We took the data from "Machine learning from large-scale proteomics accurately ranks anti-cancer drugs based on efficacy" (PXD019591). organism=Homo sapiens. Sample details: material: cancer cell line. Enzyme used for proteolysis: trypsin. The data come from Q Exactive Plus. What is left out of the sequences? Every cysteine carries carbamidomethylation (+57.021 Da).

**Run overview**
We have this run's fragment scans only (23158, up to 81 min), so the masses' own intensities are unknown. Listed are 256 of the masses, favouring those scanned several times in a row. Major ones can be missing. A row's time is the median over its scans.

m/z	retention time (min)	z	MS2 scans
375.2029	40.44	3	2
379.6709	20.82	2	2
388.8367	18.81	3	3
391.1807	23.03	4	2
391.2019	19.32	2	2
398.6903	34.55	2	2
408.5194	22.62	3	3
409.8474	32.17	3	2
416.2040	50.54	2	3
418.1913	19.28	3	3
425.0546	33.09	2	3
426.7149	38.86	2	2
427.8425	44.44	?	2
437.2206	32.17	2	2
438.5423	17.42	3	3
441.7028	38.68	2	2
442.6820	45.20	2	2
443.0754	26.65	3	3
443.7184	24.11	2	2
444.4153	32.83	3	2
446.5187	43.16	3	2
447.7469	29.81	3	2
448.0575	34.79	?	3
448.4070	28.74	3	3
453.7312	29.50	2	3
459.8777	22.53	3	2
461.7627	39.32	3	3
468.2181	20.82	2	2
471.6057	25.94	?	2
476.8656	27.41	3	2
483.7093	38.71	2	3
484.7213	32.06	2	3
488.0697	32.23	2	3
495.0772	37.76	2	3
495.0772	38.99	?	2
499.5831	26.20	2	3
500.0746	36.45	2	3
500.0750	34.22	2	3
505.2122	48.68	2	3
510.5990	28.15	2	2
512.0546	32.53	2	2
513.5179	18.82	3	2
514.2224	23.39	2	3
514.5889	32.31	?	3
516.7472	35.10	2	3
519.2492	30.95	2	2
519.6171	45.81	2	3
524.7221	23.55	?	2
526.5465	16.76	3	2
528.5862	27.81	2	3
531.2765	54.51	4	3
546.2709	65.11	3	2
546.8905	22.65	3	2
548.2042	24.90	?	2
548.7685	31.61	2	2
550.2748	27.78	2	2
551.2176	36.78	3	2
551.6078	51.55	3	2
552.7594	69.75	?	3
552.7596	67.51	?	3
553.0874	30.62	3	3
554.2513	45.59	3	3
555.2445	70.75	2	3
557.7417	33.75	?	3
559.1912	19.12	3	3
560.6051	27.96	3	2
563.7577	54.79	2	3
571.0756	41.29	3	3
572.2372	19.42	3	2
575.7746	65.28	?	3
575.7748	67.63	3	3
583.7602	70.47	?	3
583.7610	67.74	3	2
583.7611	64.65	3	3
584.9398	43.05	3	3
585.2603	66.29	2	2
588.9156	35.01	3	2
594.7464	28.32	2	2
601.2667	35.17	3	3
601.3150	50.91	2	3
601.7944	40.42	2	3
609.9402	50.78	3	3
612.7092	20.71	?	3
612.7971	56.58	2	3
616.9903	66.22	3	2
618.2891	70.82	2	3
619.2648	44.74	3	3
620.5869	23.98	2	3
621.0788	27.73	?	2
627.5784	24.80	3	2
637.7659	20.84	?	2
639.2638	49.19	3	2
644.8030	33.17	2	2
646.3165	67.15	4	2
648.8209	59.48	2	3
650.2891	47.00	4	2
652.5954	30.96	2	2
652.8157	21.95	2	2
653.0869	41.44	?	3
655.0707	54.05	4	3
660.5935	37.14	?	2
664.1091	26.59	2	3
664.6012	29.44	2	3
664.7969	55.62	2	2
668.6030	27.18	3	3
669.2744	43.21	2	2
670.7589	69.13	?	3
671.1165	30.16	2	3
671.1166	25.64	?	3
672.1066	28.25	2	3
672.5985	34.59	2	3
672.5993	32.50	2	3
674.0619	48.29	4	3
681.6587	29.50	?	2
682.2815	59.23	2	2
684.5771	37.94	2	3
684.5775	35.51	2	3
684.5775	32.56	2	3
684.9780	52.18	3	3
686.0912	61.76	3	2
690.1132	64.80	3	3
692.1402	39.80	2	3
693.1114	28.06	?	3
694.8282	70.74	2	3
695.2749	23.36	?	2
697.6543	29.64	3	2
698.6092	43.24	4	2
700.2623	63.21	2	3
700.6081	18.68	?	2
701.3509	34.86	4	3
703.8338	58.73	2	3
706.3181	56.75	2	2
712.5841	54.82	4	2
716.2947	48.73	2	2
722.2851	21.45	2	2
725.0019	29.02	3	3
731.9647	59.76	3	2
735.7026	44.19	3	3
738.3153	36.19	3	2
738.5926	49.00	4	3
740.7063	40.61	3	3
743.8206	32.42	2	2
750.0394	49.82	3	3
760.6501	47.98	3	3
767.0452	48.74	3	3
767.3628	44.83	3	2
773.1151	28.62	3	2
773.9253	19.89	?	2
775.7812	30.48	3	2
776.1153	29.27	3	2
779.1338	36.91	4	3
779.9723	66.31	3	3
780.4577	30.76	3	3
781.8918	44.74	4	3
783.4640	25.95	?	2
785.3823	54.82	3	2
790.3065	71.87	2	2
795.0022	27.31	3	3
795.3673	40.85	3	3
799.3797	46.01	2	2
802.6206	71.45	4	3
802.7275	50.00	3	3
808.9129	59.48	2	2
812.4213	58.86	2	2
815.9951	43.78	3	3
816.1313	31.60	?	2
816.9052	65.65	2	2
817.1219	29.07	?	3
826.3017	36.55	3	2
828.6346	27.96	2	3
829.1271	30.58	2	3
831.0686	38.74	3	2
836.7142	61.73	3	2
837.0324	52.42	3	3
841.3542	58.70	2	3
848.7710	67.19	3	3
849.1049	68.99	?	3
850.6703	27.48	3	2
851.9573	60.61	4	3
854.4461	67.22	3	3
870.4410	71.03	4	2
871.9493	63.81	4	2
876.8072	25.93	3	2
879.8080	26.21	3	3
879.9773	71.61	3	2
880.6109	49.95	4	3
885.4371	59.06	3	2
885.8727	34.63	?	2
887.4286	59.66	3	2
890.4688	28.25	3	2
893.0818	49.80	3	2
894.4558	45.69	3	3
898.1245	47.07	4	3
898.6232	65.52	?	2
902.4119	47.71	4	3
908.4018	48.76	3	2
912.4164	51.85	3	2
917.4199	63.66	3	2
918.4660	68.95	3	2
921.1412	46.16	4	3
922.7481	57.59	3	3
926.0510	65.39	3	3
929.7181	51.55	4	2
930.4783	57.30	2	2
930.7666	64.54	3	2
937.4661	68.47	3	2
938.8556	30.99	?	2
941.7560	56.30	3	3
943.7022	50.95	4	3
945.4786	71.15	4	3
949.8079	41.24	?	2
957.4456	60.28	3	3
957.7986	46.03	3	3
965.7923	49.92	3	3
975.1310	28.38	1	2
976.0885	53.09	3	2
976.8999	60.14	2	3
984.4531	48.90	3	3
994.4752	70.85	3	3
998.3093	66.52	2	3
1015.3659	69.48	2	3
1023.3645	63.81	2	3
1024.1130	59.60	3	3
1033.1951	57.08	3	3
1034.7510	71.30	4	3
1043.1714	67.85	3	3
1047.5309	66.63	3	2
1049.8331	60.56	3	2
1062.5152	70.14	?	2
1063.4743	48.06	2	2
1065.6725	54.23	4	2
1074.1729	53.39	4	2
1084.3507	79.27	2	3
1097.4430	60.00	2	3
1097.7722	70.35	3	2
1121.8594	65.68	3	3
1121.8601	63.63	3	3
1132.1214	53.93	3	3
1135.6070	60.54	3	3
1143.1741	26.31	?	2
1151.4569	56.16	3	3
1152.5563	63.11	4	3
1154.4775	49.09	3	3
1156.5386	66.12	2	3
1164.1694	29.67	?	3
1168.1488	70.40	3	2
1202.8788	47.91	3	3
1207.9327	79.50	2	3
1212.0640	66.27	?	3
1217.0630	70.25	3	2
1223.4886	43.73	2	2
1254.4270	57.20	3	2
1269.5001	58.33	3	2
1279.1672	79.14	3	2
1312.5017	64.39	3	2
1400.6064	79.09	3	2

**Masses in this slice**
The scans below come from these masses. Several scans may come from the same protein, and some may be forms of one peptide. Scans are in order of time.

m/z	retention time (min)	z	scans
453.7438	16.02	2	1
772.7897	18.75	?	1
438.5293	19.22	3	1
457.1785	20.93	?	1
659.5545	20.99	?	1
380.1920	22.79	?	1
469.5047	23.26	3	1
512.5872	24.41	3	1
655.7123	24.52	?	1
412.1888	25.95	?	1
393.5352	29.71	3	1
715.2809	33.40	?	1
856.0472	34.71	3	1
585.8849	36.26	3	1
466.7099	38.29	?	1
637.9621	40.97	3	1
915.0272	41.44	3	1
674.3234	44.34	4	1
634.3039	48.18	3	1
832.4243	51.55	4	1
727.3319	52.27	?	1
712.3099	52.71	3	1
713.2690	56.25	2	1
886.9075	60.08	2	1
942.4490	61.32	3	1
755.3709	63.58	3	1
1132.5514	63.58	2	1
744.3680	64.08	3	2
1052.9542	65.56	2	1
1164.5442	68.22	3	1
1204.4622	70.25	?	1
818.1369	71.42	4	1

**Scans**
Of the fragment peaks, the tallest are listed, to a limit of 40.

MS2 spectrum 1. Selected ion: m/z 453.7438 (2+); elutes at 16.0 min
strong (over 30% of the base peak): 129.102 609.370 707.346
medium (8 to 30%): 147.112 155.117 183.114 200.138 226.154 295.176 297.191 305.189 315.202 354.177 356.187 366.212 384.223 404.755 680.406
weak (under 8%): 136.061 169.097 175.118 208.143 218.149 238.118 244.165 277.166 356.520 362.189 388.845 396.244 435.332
Match: KAPKS[Phospho]PAK - 0.99
Source protein: Histone H1.4 (H1-4, P10412)
Explained peaks: {"129.102": "y1-18", "609.370": "y6-98", "707.346": "y6", "384.223": "y4-98", "404.755": "p-98^2", "315.202": "y3", "226.154": "internal PK", "680.406": "y7-98", "354.177": "y6^2", "305.189": "y6-98^2", "200.138": "b2", "147.112": "y1", "183.114": "b2-17", "297.191": "b3", "169.097": "internal AP", "218.149": "y2"}

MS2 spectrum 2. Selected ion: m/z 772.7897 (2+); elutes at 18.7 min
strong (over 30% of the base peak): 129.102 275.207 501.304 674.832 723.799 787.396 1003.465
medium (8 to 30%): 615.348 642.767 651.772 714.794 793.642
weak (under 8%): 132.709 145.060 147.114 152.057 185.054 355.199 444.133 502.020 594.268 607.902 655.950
Match: GSDS[Phospho]DSEGDNPEKK - 0.95
Source protein: Vacuolar protein sorting-associated protein 4A (VPS4A, Q9UN37)
Explained peaks: {"723.799": "p-98^2", "787.396": "y7", "129.102": "y1-18", "501.304": "y4", "275.207": "y2", "1003.465": "y9", "615.348": "y5", "651.772": "y12-98^2", "355.199": "internal PEK", "594.268": "y11-98^2", "444.133": "b5-98", "147.114": "y1", "145.060": "b2"}

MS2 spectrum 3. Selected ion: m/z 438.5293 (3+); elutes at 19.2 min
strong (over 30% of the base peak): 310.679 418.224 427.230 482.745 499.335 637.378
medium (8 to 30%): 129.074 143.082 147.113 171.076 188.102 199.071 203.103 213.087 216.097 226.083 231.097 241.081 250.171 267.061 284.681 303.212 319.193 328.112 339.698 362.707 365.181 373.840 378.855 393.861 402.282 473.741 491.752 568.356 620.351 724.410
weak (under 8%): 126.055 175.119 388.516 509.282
Match: NTEESSS[Phospho]PVRK - 0.95
Source protein: Zinc finger CCCH domain-containing protein 13 (ZC3H13, Q5T200)
Explained peaks: {"499.335": "y4", "284.681": "y5-98^2", "250.171": "y4^2", "188.102": "a2", "216.097": "b2", "303.212": "y2", "568.356": "y5-98", "328.112": "b3-17", "199.071": "b2-17", "147.113": "y1", "402.282": "y3"}

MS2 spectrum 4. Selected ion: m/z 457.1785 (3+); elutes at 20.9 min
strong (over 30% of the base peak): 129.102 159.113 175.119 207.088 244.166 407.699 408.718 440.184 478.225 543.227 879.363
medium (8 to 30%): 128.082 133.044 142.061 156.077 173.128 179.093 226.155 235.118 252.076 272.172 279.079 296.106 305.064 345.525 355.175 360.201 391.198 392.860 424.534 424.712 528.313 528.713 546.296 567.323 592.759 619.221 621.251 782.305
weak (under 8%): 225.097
Match: SVS[Phospho]HPGSCSSER - 0.95
Source protein: Pleckstrin homology domain-containing family A member 3 (PLEKHA3, Q9HB20)
Explained peaks: {"159.113": "a2", "879.363": "y8", "543.227": "y10-98^2", "175.119": "y1", "478.225": "y4", "440.184": "y8^2", "782.305": "y7", "391.198": "y3", "133.044": "imm C(cam)", "592.759": "y11-98^2"}

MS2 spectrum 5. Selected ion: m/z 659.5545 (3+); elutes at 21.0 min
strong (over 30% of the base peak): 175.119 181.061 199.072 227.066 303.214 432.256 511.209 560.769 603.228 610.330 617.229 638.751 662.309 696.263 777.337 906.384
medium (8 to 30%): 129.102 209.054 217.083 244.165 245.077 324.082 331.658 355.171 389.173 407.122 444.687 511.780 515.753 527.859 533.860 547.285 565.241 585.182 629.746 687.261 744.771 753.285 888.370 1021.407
Match: EDENDAS[Phospho]DDEDDDEKR - 0.99
Source protein: PAX3- and PAX7-binding protein 1 (PAXBP1, Q9Y5B6)
Explained peaks: {"638.751": "y11-98^2", "603.228": "y10-98^2", "696.263": "y12-98^2", "227.066": "b2-18", "777.337": "y6", "662.309": "y5", "175.119": "y1", "303.214": "y2", "906.384": "y7", "432.256": "y3", "511.209": "y8^2", "547.285": "y4", "245.077": "b2", "1021.407": "y8", "444.687": "y7-18^2", "331.658": "y5^2", "217.083": "a2", "753.285": "y13-98^2", "888.370": "y7-18", "585.182": "b5-18", "389.173": "y6^2"}

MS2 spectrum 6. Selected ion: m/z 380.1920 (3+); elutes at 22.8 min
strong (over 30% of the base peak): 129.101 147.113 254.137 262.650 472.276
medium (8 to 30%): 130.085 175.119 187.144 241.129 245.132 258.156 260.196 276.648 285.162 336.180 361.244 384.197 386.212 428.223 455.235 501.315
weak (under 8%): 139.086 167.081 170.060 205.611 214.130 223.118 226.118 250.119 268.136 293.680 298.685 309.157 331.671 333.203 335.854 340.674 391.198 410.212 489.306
Match: TRQS[Phospho]PQTLK - 0.99
Source protein: Serine/threonine-protein kinase VRK3 (VRK3, Q8IV63)
Explained peaks: {"147.113": "y1", "472.276": "y4-17", "129.101": "y1-18", "130.085": "y1-17", "241.129": "b2-17", "258.156": "b2", "361.244": "y3", "276.648": "b5-98^2", "455.235": "b4-98", "260.196": "y2", "386.212": "b3", "489.306": "y4", "293.680": "y5^2", "226.118": "internal PQ", "340.674": "b6-98^2", "391.198": "b7-98^2"}

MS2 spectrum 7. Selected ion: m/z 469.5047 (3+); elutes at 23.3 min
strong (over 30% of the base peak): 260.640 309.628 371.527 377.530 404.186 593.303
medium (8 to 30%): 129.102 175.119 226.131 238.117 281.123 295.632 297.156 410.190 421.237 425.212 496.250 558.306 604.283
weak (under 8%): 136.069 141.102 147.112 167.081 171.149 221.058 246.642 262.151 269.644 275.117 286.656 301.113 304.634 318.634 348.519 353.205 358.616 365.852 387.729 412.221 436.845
Match: S[Phospho]RS[Phospho]RS[Phospho]PAYSR - 0.98
Source protein: Cyclin-dependent kinase 12 (CDK12, Q9NYV4)
Explained peaks: {"593.303": "y5", "175.119": "y1", "425.212": "y3", "297.156": "y5^2", "226.131": "b2-98", "496.250": "y4", "275.117": "b4-98^2", "436.845": "p-98^3", "358.616": "b5-98^2", "262.151": "y2"}

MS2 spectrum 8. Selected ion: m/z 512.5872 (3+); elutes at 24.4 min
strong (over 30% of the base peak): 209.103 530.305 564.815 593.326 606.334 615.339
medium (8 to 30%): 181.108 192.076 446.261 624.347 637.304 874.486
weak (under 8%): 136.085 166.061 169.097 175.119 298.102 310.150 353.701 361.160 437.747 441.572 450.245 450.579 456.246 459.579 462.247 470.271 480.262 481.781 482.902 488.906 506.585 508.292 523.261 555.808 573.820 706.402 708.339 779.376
Match: AHTS[Phospho]PAPAPRPTPR - 0.99
Source protein: Arf-GAP with Rho-GAP domain, ANK repeat and PH domain-containing protein 1 (ARAP1, Q96P48)
Explained peaks: {"530.305": "y10^2", "209.103": "b2", "615.339": "y12-98^2", "564.815": "y11-98^2", "446.261": "y8^2", "181.108": "a2", "874.486": "y8-17", "175.119": "y1", "706.402": "y6-17", "488.906": "y13^3", "353.701": "y6-17^2", "437.747": "y8-17^2", "310.150": "b3", "506.585": "p-18^3", "169.097": "internal PA", "470.271": "y4", "481.781": "y9^2"}

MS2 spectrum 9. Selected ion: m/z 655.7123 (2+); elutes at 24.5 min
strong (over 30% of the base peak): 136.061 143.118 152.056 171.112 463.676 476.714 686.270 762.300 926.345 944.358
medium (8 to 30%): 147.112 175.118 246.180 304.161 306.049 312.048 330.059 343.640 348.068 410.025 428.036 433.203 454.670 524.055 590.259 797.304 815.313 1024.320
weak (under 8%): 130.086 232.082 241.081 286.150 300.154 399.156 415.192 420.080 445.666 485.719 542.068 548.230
Match: AVEES[Phospho]S[Phospho]DEER - 0.99
Source protein: HIRA-interacting protein 3 (HIRIP3, Q9BW71)
Explained peaks: {"143.118": "a2", "171.112": "b2", "304.161": "y2", "433.203": "y3", "175.118": "y1", "548.230": "y4", "415.192": "y3-18", "286.150": "y2-18", "300.154": "b3"}

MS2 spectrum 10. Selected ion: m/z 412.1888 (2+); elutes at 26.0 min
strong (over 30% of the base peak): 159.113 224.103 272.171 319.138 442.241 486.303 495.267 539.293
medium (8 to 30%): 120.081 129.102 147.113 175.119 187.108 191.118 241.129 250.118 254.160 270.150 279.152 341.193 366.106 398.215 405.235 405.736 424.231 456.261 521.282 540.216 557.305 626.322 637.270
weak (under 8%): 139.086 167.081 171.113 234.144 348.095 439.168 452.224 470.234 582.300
Match: VSPTS[Phospho]PR - 0.99
Source protein: A-kinase anchor protein 11 (AKAP11, Q9UKA4)
Explained peaks: {"319.138": "y5^2", "272.171": "y2", "539.293": "y5-98", "159.113": "a2", "442.241": "y4-98", "637.270": "y5", "187.108": "b2", "175.119": "y1", "366.106": "internal PTS[Phospho]", "540.216": "y4", "341.193": "y3-98", "270.150": "y5-98^2", "626.322": "y6-98", "254.160": "y2-18", "439.168": "y3", "348.095": "internal PTS[Phospho]-18"}

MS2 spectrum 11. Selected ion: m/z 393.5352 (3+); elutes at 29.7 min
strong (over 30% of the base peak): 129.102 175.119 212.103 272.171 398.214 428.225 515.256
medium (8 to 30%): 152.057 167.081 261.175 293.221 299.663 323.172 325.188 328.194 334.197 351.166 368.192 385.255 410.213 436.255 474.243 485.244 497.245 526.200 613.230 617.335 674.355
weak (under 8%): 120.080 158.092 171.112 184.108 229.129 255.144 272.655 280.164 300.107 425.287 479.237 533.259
Match: IKPNLSSS[Phospho]PR - 0.80 or IKPNLSS[Phospho]SPR - 0.15
Source protein: Isoform 3 of Ligand-dependent corepressor (LCOR, Q96JN0-3)
Explained peaks, assuming the first: {"272.171": "y2", "428.225": "y4-98", "515.256": "y5-98", "175.119": "y1", "436.255": "b4-17", "613.230": "y5", "325.188": "internal PNL", "526.200": "y4", "533.259": "y9^2", "158.092": "y1-17", "255.144": "y2-17"}

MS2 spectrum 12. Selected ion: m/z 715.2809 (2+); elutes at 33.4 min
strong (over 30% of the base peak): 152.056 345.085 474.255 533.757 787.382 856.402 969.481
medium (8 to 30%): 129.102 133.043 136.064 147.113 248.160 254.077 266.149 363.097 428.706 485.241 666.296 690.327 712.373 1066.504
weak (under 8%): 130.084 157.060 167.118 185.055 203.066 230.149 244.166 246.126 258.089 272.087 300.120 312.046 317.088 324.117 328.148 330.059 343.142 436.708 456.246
Match: DSCIS[Phospho]PSEPETK - 0.99
Source protein: E3 ubiquitin-protein ligase DTX3L (DTX3L, Q8TDB6)
Explained peaks: {"474.255": "y4", "787.382": "y7", "345.085": "b3-18", "969.481": "y9-98", "856.402": "y8-98", "133.043": "imm C(cam)", "248.160": "y2", "363.097": "b3", "666.296": "p-98^2", "129.102": "y1-18", "428.706": "y8-98^2", "147.113": "y1", "690.327": "y6", "456.246": "y4-18", "328.148": "internal PET", "203.066": "b2", "230.149": "y2-18", "130.084": "y1-17", "185.055": "b2-18"}

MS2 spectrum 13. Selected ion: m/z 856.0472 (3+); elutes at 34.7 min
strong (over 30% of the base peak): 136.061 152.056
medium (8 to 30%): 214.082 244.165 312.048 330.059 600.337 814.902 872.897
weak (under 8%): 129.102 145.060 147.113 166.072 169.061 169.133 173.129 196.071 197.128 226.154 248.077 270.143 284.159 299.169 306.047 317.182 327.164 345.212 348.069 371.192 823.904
Match: GSSLSSESSPVSSPATNHSS[Phospho]PASTPK - 0.30 or GSSLSSESSPVSS[Phospho]PATNHSSPASTPK - 0.15 or GSSLSSESSPVSSPATNHS[Phospho]SPASTPK - 0.05
Source protein: Genetic suppressor element 1 (GSE1, Q14687), if the peptide is right
Explained peaks, assuming the first: {"872.897": "y17^2", "214.082": "b3-18", "600.337": "y6", "244.165": "y2", "345.212": "y3", "129.102": "y1-18", "823.904": "y17-98^2", "371.192": "internal SSPV", "327.164": "b4-18", "226.154": "y2-18", "284.159": "internal SPV", "270.143": "internal PAT", "145.060": "b2", "147.113": "y1"}

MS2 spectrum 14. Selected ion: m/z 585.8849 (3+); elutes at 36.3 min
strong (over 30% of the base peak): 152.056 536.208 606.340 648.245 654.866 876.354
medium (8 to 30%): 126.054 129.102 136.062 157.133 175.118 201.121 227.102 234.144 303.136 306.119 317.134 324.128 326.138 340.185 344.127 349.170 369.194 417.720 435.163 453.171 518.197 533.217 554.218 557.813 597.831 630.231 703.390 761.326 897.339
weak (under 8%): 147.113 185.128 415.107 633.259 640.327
Match: EGHETPMDIDS[Phospho]DDSK - 0.99
Source protein: E3 ubiquitin-protein ligase DTX3L (DTX3L, Q8TDB6)
Explained peaks: {"648.245": "y6-98", "876.354": "y8-98", "536.208": "b5-18", "554.218": "b5", "897.339": "b8", "761.326": "y7-98", "234.144": "y2", "326.138": "b6^2", "129.102": "y1-18", "533.217": "y5-98", "317.134": "b6-18^2", "344.127": "internal PMD", "453.171": "b4", "324.128": "b3", "306.119": "b3-18", "349.170": "y3", "435.163": "b4-18", "633.259": "b6-18", "147.113": "y1"}

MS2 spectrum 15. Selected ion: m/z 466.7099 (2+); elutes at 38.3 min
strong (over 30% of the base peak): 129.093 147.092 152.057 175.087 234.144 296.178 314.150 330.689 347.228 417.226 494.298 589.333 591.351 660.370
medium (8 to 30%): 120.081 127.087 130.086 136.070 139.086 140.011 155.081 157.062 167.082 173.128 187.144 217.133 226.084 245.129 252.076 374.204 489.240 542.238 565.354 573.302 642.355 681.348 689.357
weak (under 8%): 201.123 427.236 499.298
Match: SSS[Phospho]PFLSK - 0.90 or SS[Phospho]SPFLSK - 0.05
Source protein: Cyclin-dependent kinase 12 (CDK12, Q9NYV4)
Explained peaks, assuming the first: {"591.351": "y5", "330.689": "y6-98^2", "234.144": "y2", "347.228": "y3", "494.298": "y4", "296.178": "y5^2", "660.370": "y6-98", "374.204": "y7-98^2", "245.129": "internal PF", "120.081": "imm F", "130.086": "y1-17", "173.128": "internal LS-28", "157.062": "b2-18", "217.133": "internal PF-28", "201.123": "internal LS"}

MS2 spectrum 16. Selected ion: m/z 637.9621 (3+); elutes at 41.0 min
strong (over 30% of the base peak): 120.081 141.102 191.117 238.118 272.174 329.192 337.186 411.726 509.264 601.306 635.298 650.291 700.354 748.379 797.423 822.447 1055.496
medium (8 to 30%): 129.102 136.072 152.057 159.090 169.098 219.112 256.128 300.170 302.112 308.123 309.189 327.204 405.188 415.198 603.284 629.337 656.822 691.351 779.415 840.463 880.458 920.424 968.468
Match: IWDPTPSHT[Phospho]PAGAATPGR - 0.90
Source protein: Splicing factor 3B subunit 1 (SF3B1, O75533)
Explained peaks: {"797.423": "y9", "601.306": "y13-98^2", "700.354": "y15-98^2", "650.291": "y13^2", "272.174": "a2", "329.192": "y3", "509.264": "y11-98^2", "238.118": "internal TPG-18", "256.128": "internal TPG", "159.090": "imm W", "415.198": "b3", "880.458": "y10-98", "629.337": "y7", "779.415": "y9-18", "300.170": "b2"}

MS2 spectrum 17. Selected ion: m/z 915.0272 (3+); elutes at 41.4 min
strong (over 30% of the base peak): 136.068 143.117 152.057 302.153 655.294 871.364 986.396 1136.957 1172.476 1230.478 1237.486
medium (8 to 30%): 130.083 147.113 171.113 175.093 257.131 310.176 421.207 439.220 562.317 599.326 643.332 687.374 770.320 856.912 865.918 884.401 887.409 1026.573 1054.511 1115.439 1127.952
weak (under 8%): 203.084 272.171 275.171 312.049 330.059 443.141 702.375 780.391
Match: GLMAGGRPEGQYS[Phospho]EDEDTDTDEYK - 0.99
Source protein: Chaperone Ric-8A (RIC8A, Q9NPQ8)
Explained peaks: {"1136.957": "y20-98^2", "1172.476": "y21-98^2", "143.117": "a2", "871.364": "y7", "986.396": "y8", "302.153": "b3", "655.294": "y5", "310.176": "y2", "171.113": "b2", "643.332": "b7", "1054.511": "b11", "439.220": "y3", "1115.439": "y9", "770.320": "y6", "147.113": "y1", "421.207": "y3-18", "203.084": "internal MA"}

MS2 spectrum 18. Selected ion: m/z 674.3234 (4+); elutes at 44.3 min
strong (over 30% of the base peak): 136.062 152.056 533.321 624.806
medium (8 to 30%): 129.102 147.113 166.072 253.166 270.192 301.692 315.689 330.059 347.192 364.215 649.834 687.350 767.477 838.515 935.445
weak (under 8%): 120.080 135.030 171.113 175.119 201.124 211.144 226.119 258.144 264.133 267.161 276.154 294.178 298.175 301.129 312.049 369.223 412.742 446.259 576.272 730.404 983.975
Match: LRPPS[Phospho]PPPVVHYSDHECSIVAEK - 0.90
Source protein: Ecto-NOX disulfide-thiol exchanger 2 (ENOX2, Q16206)
Explained peaks: {"533.321": "b5-98", "935.445": "y8", "364.215": "b7-98^2", "315.689": "b6-98^2", "129.102": "y1-18", "347.192": "y3", "253.166": "b2-17", "649.834": "p-98^4", "270.192": "b2", "147.113": "y1", "983.975": "y17^2", "175.119": "b3-18^2", "446.259": "y4", "258.144": "y2-18", "412.742": "b8-98^2", "267.161": "b5-98^2", "276.154": "y2", "294.178": "internal PPV"}

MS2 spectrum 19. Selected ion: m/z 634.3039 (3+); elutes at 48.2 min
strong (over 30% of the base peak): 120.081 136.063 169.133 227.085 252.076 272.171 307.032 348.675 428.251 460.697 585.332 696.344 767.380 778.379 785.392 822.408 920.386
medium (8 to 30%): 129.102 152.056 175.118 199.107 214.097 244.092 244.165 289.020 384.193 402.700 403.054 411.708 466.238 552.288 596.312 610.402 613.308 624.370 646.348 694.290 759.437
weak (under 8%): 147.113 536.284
Match: HSQLFTAPVPEGPTS[Phospho]PR - 0.75 or HSQLFTAPVPEGPT[Phospho]SPR - 0.15
Source protein: Isoform 2 of Rho GTPase-activating protein 22 (ARHGAP22, Q7Z5H3-2) (or a close relative)
Explained peaks, assuming the first: {"785.392": "b7", "272.171": "y2", "920.386": "y8", "822.408": "y8-98", "767.380": "b7-18", "460.697": "y8^2", "696.344": "b6-18", "120.081": "imm F", "348.675": "b6-18^2", "199.107": "internal PT", "694.290": "y6", "175.118": "y1", "384.193": "b7-18^2", "596.312": "y6-98", "466.238": "b4", "613.308": "b5", "411.708": "y8-98^2"}

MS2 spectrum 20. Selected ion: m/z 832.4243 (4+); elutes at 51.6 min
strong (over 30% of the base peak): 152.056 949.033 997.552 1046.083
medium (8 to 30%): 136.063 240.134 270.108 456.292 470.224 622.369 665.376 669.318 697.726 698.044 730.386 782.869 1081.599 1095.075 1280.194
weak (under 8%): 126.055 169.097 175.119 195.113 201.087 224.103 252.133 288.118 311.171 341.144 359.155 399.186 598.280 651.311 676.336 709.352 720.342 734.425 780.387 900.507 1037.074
Match: ESAAPAAAPTAEAPPPSVVTRPEPQALPS[Phospho]PAIR - 0.90
Source protein: Probable ATP-dependent RNA helicase DDX17 (DDX17, Q92841)
Explained peaks: {"1046.083": "y20-98^2", "997.552": "y19-98^2", "949.033": "y18-98^2", "456.292": "y4", "1095.075": "y20^2", "1081.599": "y21-98^2", "470.224": "internal PTAEA", "669.318": "b8", "730.386": "y20^3", "270.108": "b3-18", "622.369": "y6-98", "240.134": "internal AAP", "399.186": "internal PTAE", "311.171": "internal AAPA", "175.119": "y1", "900.507": "y17-98^2", "720.342": "y6", "341.144": "b4-18", "288.118": "b3", "598.280": "b7", "169.097": "internal AP", "359.155": "b4", "195.113": "internal PP", "651.311": "b8-18", "201.087": "internal AE"}

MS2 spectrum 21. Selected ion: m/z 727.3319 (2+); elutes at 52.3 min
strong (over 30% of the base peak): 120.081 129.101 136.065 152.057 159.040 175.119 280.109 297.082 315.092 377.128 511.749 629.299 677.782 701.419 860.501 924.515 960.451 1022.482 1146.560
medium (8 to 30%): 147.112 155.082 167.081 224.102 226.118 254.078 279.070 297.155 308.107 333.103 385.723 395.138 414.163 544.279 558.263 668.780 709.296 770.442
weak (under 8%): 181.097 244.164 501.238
Match: CFSVSMLAGPNDR - 0.99
Source protein: Ubiquitin recognition factor in ER-associated degradation protein 1 (UFD1, Q92890)
Explained peaks: {"960.451": "y9", "280.109": "a2", "175.119": "y1", "629.299": "y6", "377.128": "b3-18", "120.081": "imm F", "1146.560": "y11", "558.263": "y5", "395.138": "b3", "308.107": "b2", "226.118": "internal AGP", "501.238": "y4"}

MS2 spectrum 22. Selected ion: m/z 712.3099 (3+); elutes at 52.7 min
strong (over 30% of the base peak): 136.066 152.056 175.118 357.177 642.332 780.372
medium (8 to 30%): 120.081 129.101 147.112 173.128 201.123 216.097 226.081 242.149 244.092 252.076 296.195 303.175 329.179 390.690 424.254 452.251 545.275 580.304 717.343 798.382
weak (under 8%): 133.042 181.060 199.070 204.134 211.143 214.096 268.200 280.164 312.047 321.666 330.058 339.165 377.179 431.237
Match: SSSLIQLTS[Phospho]QNSS[Phospho]PNQQR - 0.25 or SSS[Phospho]LIQLTSQNSS[Phospho]PNQQR - 0.15 or S[Phospho]SSLIQLTSQNSS[Phospho]PNQQR - 0.10 or SSSLIQLT[Phospho]SQNSS[Phospho]PNQQR - 0.10
Source protein: Cleavage and polyadenylation specificity factor subunit 4 (CPSF4, O95639), if the peptide is right
Explained peaks, assuming the first: {"642.332": "y5", "357.177": "b4-18", "175.118": "y1", "244.092": "b3-18", "798.382": "y7-98", "545.275": "y4", "303.175": "y2", "321.666": "y5^2", "431.237": "y3"}

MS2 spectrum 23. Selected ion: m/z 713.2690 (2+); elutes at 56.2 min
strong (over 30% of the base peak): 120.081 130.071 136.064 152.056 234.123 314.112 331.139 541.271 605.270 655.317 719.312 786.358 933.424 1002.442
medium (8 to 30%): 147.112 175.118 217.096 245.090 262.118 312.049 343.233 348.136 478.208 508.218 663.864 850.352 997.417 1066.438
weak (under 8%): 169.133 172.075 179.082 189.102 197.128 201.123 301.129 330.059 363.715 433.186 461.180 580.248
Match: NFS[Phospho]FMNPGM[Oxidation]ER - 0.99
Source protein: Protein kinase C theta type (PRKCQ, Q04759)
Explained peaks: {"331.139": "b3-98", "605.270": "y5", "541.271": "y5-64", "933.424": "y8-64", "719.312": "y6", "120.081": "imm F", "234.123": "a2", "655.317": "y6-64", "786.358": "y7-64", "1066.438": "y9-98", "997.417": "y8", "850.352": "y7", "175.118": "y1", "262.118": "b2", "478.208": "b4-98", "508.218": "y4", "245.090": "b2-17", "433.186": "y3-18"}

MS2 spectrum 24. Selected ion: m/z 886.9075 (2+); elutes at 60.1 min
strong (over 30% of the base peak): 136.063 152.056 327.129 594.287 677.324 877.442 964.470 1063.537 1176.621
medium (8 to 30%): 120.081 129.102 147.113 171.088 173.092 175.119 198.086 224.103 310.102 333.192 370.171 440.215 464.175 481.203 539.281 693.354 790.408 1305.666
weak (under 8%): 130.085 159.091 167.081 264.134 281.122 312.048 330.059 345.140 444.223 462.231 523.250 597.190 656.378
Match: ATS[Phospho]QEIVSSISQEWK - 0.95
Source protein: Phosphatidylinositol 4-phosphate 5-kinase type-1 beta (PIP5K1B, O14986)
Explained peaks: {"964.470": "y8", "1063.537": "y9", "1176.621": "y10", "327.129": "internal SQE-18", "677.324": "y5", "877.442": "y7", "333.192": "y2", "147.113": "y1", "129.102": "y1-18", "1305.666": "y11", "790.408": "y6", "173.092": "b2", "370.171": "b4-98", "444.223": "y3-18", "159.091": "imm W", "345.140": "internal SQE", "597.190": "b5", "462.231": "y3", "130.085": "y1-17"}

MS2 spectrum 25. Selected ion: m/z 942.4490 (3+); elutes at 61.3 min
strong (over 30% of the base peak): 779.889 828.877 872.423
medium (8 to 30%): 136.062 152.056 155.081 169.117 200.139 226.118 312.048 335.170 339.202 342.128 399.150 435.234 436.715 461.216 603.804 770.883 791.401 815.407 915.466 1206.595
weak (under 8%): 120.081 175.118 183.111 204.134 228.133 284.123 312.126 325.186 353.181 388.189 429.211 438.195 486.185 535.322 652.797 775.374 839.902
Match: GPEDSWLLLSAPGPTPASPRPAS[Phospho]PCGK - 0.65 or GPEDSWLLLSAPGPTPAS[Phospho]PRPASPCGK - 0.25
Source protein: Nuclear factor of activated T-cells, cytoplasmic 4 (NFATC4, Q14934)
Explained peaks, assuming the first: {"779.889": "y16-98^2", "828.877": "y16^2", "1206.595": "y12-98", "461.216": "y4", "815.407": "y17-98^2", "603.804": "y12-98^2", "226.118": "internal APG", "342.128": "internal PED", "399.150": "b4", "155.081": "b2", "915.466": "y19-98^2", "652.797": "y12^2", "284.123": "b3", "353.181": "internal PGPT", "486.185": "b5", "204.134": "y2"}

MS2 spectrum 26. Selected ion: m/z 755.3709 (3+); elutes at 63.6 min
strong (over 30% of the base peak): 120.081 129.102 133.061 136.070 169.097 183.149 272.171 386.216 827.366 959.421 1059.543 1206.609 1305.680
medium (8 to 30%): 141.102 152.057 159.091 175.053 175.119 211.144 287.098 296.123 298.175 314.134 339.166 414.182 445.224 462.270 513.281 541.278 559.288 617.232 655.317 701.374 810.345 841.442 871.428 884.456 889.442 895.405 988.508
Match: KIGYNPDTVAFVPISGWNGDN - 0.90
Source protein: Elongation factor 1-alpha 1 (EEF1A1, P68104) (or a close relative)
Explained peaks: {"120.081": "imm F", "1059.543": "b10", "1206.609": "b11", "133.061": "y1", "959.421": "y9", "1305.680": "b12", "183.149": "internal PI-28", "159.091": "imm W", "541.278": "internal PISGW", "988.508": "b9", "871.428": "b8-18", "655.317": "internal PISGWN", "211.144": "internal PI", "889.442": "b8", "298.175": "internal PIS", "141.102": "b3-18^2", "445.224": "b8^2", "559.288": "b5-17", "287.098": "y3-18", "296.123": "internal PDT-18", "462.270": "b4", "314.134": "internal PDT"}

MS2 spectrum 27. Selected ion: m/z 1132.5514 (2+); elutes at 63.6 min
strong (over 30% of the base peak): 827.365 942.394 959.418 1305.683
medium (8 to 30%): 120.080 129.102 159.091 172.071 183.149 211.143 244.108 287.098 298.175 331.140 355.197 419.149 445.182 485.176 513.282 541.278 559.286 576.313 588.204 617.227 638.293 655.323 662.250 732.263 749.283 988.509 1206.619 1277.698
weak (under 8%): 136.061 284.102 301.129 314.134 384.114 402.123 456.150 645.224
Same neutral mass as scan 26, at another charge and at about the same time. The peaks in common include scan 26's b9, b11, b12 and y9.
Match: KIGYNPDTVAFVPISGWNGDN - 0.90
Source protein: Elongation factor 1-alpha 1 (EEF1A1, P68104) (or a close relative)
Explained peaks: {"1305.683": "b12", "959.418": "y9", "942.394": "y9-17", "159.091": "imm W", "1206.619": "b11", "655.323": "internal PISGWN", "749.283": "y7", "732.263": "y7-17", "988.509": "b9", "287.098": "y3-18", "183.149": "internal PI-28", "541.278": "internal PISGW", "419.149": "y4", "559.286": "b5-17", "172.071": "internal NG", "298.175": "internal PIS", "576.313": "b5", "331.140": "internal SGW", "211.143": "internal PI", "355.197": "internal PISG", "445.182": "internal SGWN", "662.250": "y6", "588.204": "y5-17", "244.108": "internal GW", "120.080": "imm F", "645.224": "y6-17", "402.123": "y4-17", "301.129": "internal WN", "314.134": "internal PDT"}

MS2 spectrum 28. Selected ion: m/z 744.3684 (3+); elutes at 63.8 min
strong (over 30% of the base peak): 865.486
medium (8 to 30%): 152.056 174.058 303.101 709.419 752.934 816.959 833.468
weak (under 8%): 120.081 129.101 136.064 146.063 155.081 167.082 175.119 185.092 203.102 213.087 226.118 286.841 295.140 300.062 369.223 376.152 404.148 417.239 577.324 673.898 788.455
Match: [Acetyl]-METPGASASSLLLPAAS[Phospho]RPPR - 0.98
Source protein: Splicing factor ESS-2 homolog (ESS2, Q96DF8)
Explained peaks: {"865.486": "y18-98^2", "816.959": "y17-98^2", "752.934": "y15-98^2", "174.058": "b1", "833.468": "y8-98", "303.101": "b2", "709.419": "y14-98^2", "146.063": "a1", "369.223": "y3", "226.118": "internal PGA", "788.455": "y16-98^2", "417.239": "y8-98^2", "155.081": "internal PG", "673.898": "y13-98^2", "404.148": "b3", "175.119": "y1", "376.152": "a3"}

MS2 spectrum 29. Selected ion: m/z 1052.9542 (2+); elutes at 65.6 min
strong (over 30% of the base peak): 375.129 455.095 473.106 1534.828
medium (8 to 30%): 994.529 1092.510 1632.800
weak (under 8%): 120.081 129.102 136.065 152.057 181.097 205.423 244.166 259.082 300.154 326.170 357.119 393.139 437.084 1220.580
Match: S[Phospho]M[Oxidation]GTGDTPGLEVPSS[Phospho]PLRK - 0.35 or S[Phospho]M[Oxidation]GTGDTPGLEVPS[Phospho]SPLRK - 0.10
Source protein: Zinc finger C3HC-type protein 1 (ZC3HC1, Q86WB0), if the peptide is right
Explained peaks, assuming the first: {"455.095": "b4-18", "473.106": "b4", "375.129": "b4-98", "1534.828": "y15-98", "1632.800": "y15", "300.154": "internal GLE", "129.102": "y1-18", "326.170": "internal EVP"}

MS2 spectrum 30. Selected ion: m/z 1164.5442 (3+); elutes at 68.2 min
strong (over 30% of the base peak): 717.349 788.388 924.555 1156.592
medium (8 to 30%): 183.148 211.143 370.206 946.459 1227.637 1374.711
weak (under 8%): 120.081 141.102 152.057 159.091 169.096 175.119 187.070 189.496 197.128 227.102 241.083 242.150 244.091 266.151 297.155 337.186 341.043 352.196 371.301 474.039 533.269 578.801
Match: QLQPPAAPS[Phospho]PQSYGSPASWSFAPLSAAPSPSSSR - 0.35 or QLQPPAAPSPQSYGS[Phospho]PASWSFAPLSAAPSPSSSR - 0.25 or QLQPPAAPSPQSY[Phospho]GSPASWSFAPLSAAPSPSSSR - 0.10 or QLQPPAAPSPQSYGSPAS[Phospho]WSFAPLSAAPSPSSSR - 0.10
Source protein: Lysine-specific demethylase RSBN1L (RSBN1L, Q6PCB5), if the peptide is right
Explained peaks, assuming the first: {"1156.592": "y12", "717.349": "y7", "788.388": "y8", "946.459": "y10", "370.206": "b3", "183.148": "internal PL-28", "1227.637": "y13", "1374.711": "y14", "211.143": "internal PL", "533.269": "y5", "337.186": "internal PPAA", "578.801": "y12^2", "169.096": "internal PA", "175.119": "y1", "266.151": "internal PPA", "159.091": "imm W", "352.196": "b3-18", "120.081": "imm F", "242.150": "b2", "141.102": "internal PA-28"}

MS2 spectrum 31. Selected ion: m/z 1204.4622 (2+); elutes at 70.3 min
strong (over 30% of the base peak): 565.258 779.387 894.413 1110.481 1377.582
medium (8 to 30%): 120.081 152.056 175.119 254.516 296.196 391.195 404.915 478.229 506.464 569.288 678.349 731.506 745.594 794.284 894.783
Match: LS[Phospho]LFSDGDS[Phospho]SESEDTLSSSER - 0.20 or LSLFS[Phospho]DGDS[Phospho]SESEDTLSSSER - 0.20 or LS[Phospho]LFS[Phospho]DGDSSESEDTLSSSER - 0.15 or LSLFSDGDS[Phospho]S[Phospho]ESEDTLSSSER - 0.10
Source protein: Serine/threonine-protein kinase VRK3 (VRK3, Q8IV63), if the peptide is right
Explained peaks, assuming the first: {"565.258": "y5", "779.387": "y7", "1110.481": "y10", "894.413": "y8", "478.229": "y4", "296.196": "b3-98", "678.349": "y6", "120.081": "imm F", "175.119": "y1", "391.195": "y3"}

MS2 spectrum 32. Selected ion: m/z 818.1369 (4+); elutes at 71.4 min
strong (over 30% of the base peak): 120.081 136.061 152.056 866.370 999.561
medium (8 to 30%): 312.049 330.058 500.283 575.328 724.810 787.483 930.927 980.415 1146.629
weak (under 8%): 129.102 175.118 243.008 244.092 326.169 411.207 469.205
Match: ARNS[Phospho]PDLDRVEDPADSASFFPDLVWTLR - 0.90
Source protein: Guanylate-binding protein 5 (GBP5, Q96PP8)
Explained peaks: {"999.561": "y8", "120.081": "imm F", "866.370": "b15^2", "724.810": "b12^2", "787.483": "y6", "980.415": "b18-17^2", "500.283": "y8^2", "575.328": "y4", "1146.629": "y9", "411.207": "b4-98", "175.118": "y1", "326.169": "internal PDL"}

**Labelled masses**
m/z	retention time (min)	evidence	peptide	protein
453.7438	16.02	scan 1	KAPKS[Phospho]PAK	H1-4
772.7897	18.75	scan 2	GSDS[Phospho]DSEGDNPEKK	VPS4A
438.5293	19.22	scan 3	NTEESSS[Phospho]PVRK	ZC3H13
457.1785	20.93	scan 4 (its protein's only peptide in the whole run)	SVS[Phospho]HPGSCSSER	PLEKHA3 (rests on one peptide)
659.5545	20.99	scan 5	EDENDAS[Phospho]DDEDDDEKR	PAXBP1
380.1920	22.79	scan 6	TRQS[Phospho]PQTLK	VRK3
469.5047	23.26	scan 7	S[Phospho]RS[Phospho]RS[Phospho]PAYSR	CDK12
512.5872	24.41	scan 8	AHTS[Phospho]PAPAPRPTPR	ARAP1
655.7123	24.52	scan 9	AVEES[Phospho]S[Phospho]DEER	HIRIP3
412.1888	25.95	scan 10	VSPTS[Phospho]PR	AKAP11
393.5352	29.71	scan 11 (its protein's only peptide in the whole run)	IKPNLSSS[Phospho]PR (site uncertain)	LCOR (rests on one peptide)
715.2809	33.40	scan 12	DSCIS[Phospho]PSEPETK	DTX3L
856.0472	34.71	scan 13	GSSLSSESSPVSSPATNHSS[Phospho]PASTPK (only a guess)	GSE1, if the peptide is right
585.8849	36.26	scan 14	EGHETPMDIDS[Phospho]DDSK	DTX3L
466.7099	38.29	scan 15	SSS[Phospho]PFLSK (site uncertain)	CDK12
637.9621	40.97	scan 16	IWDPTPSHT[Phospho]PAGAATPGR	SF3B1
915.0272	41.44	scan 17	GLMAGGRPEGQYS[Phospho]EDEDTDTDEYK	RIC8A
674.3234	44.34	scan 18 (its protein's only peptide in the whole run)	LRPPS[Phospho]PPPVVHYSDHECSIVAEK	ENOX2 (rests on one peptide)
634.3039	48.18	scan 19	HSQLFTAPVPEGPTS[Phospho]PR (site uncertain)	ARHGAP22 (or a close relative)
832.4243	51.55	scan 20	ESAAPAAAPTAEAPPPSVVTRPEPQALPS[Phospho]PAIR	DDX17
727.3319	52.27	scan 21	CFSVSMLAGPNDR	UFD1
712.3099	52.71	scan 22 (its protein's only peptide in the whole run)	SSSLIQLTS[Phospho]QNSS[Phospho]PNQQR (only a guess)	CPSF4, if the peptide is right (rests on one peptide)
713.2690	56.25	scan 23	NFS[Phospho]FMNPGM[Oxidation]ER	PRKCQ
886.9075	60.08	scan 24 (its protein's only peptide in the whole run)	ATS[Phospho]QEIVSSISQEWK	PIP5K1B (rests on one peptide)
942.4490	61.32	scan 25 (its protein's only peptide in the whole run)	GPEDSWLLLSAPGPTPASPRPAS[Phospho]PCGK (site uncertain)	NFATC4 (rests on one peptide)
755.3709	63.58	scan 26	KIGYNPDTVAFVPISGWNGDN	EEF1A1 (or a close relative)
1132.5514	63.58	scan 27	KIGYNPDTVAFVPISGWNGDN	EEF1A1 (or a close relative)
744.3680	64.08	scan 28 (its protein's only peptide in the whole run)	[Acetyl]-METPGASASSLLLPAAS[Phospho]RPPR	ESS2 (rests on one peptide)
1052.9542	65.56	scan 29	S[Phospho]M[Oxidation]GTGDTPGLEVPSS[Phospho]PLRK (only a guess)	ZC3HC1, if the peptide is right
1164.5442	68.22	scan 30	QLQPPAAPS[Phospho]PQSYGSPASWSFAPLSAAPSPSSSR (only a guess)	RSBN1L, if the peptide is right
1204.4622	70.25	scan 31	LS[Phospho]LFSDGDS[Phospho]SESEDTLSSSER (only a guess)	VRK3, if the peptide is right
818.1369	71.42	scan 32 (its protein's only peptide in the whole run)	ARNS[Phospho]PDLDRVEDPADSASFFPDLVWTLR	GBP5 (rests on one peptide)

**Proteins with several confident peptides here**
- Scans 7 and 15: 2 peptides of Cyclin-dependent kinase 12 (CDK12, Q9NYV4). These scans cover residues 332-339 and 355-364 of its 1490 residues.
- Scans 12 and 14: 2 peptides of E3 ubiquitin-protein ligase DTX3L (DTX3L, Q8TDB6). These scans cover residues 217-228 and 522-536 of its 740 residues.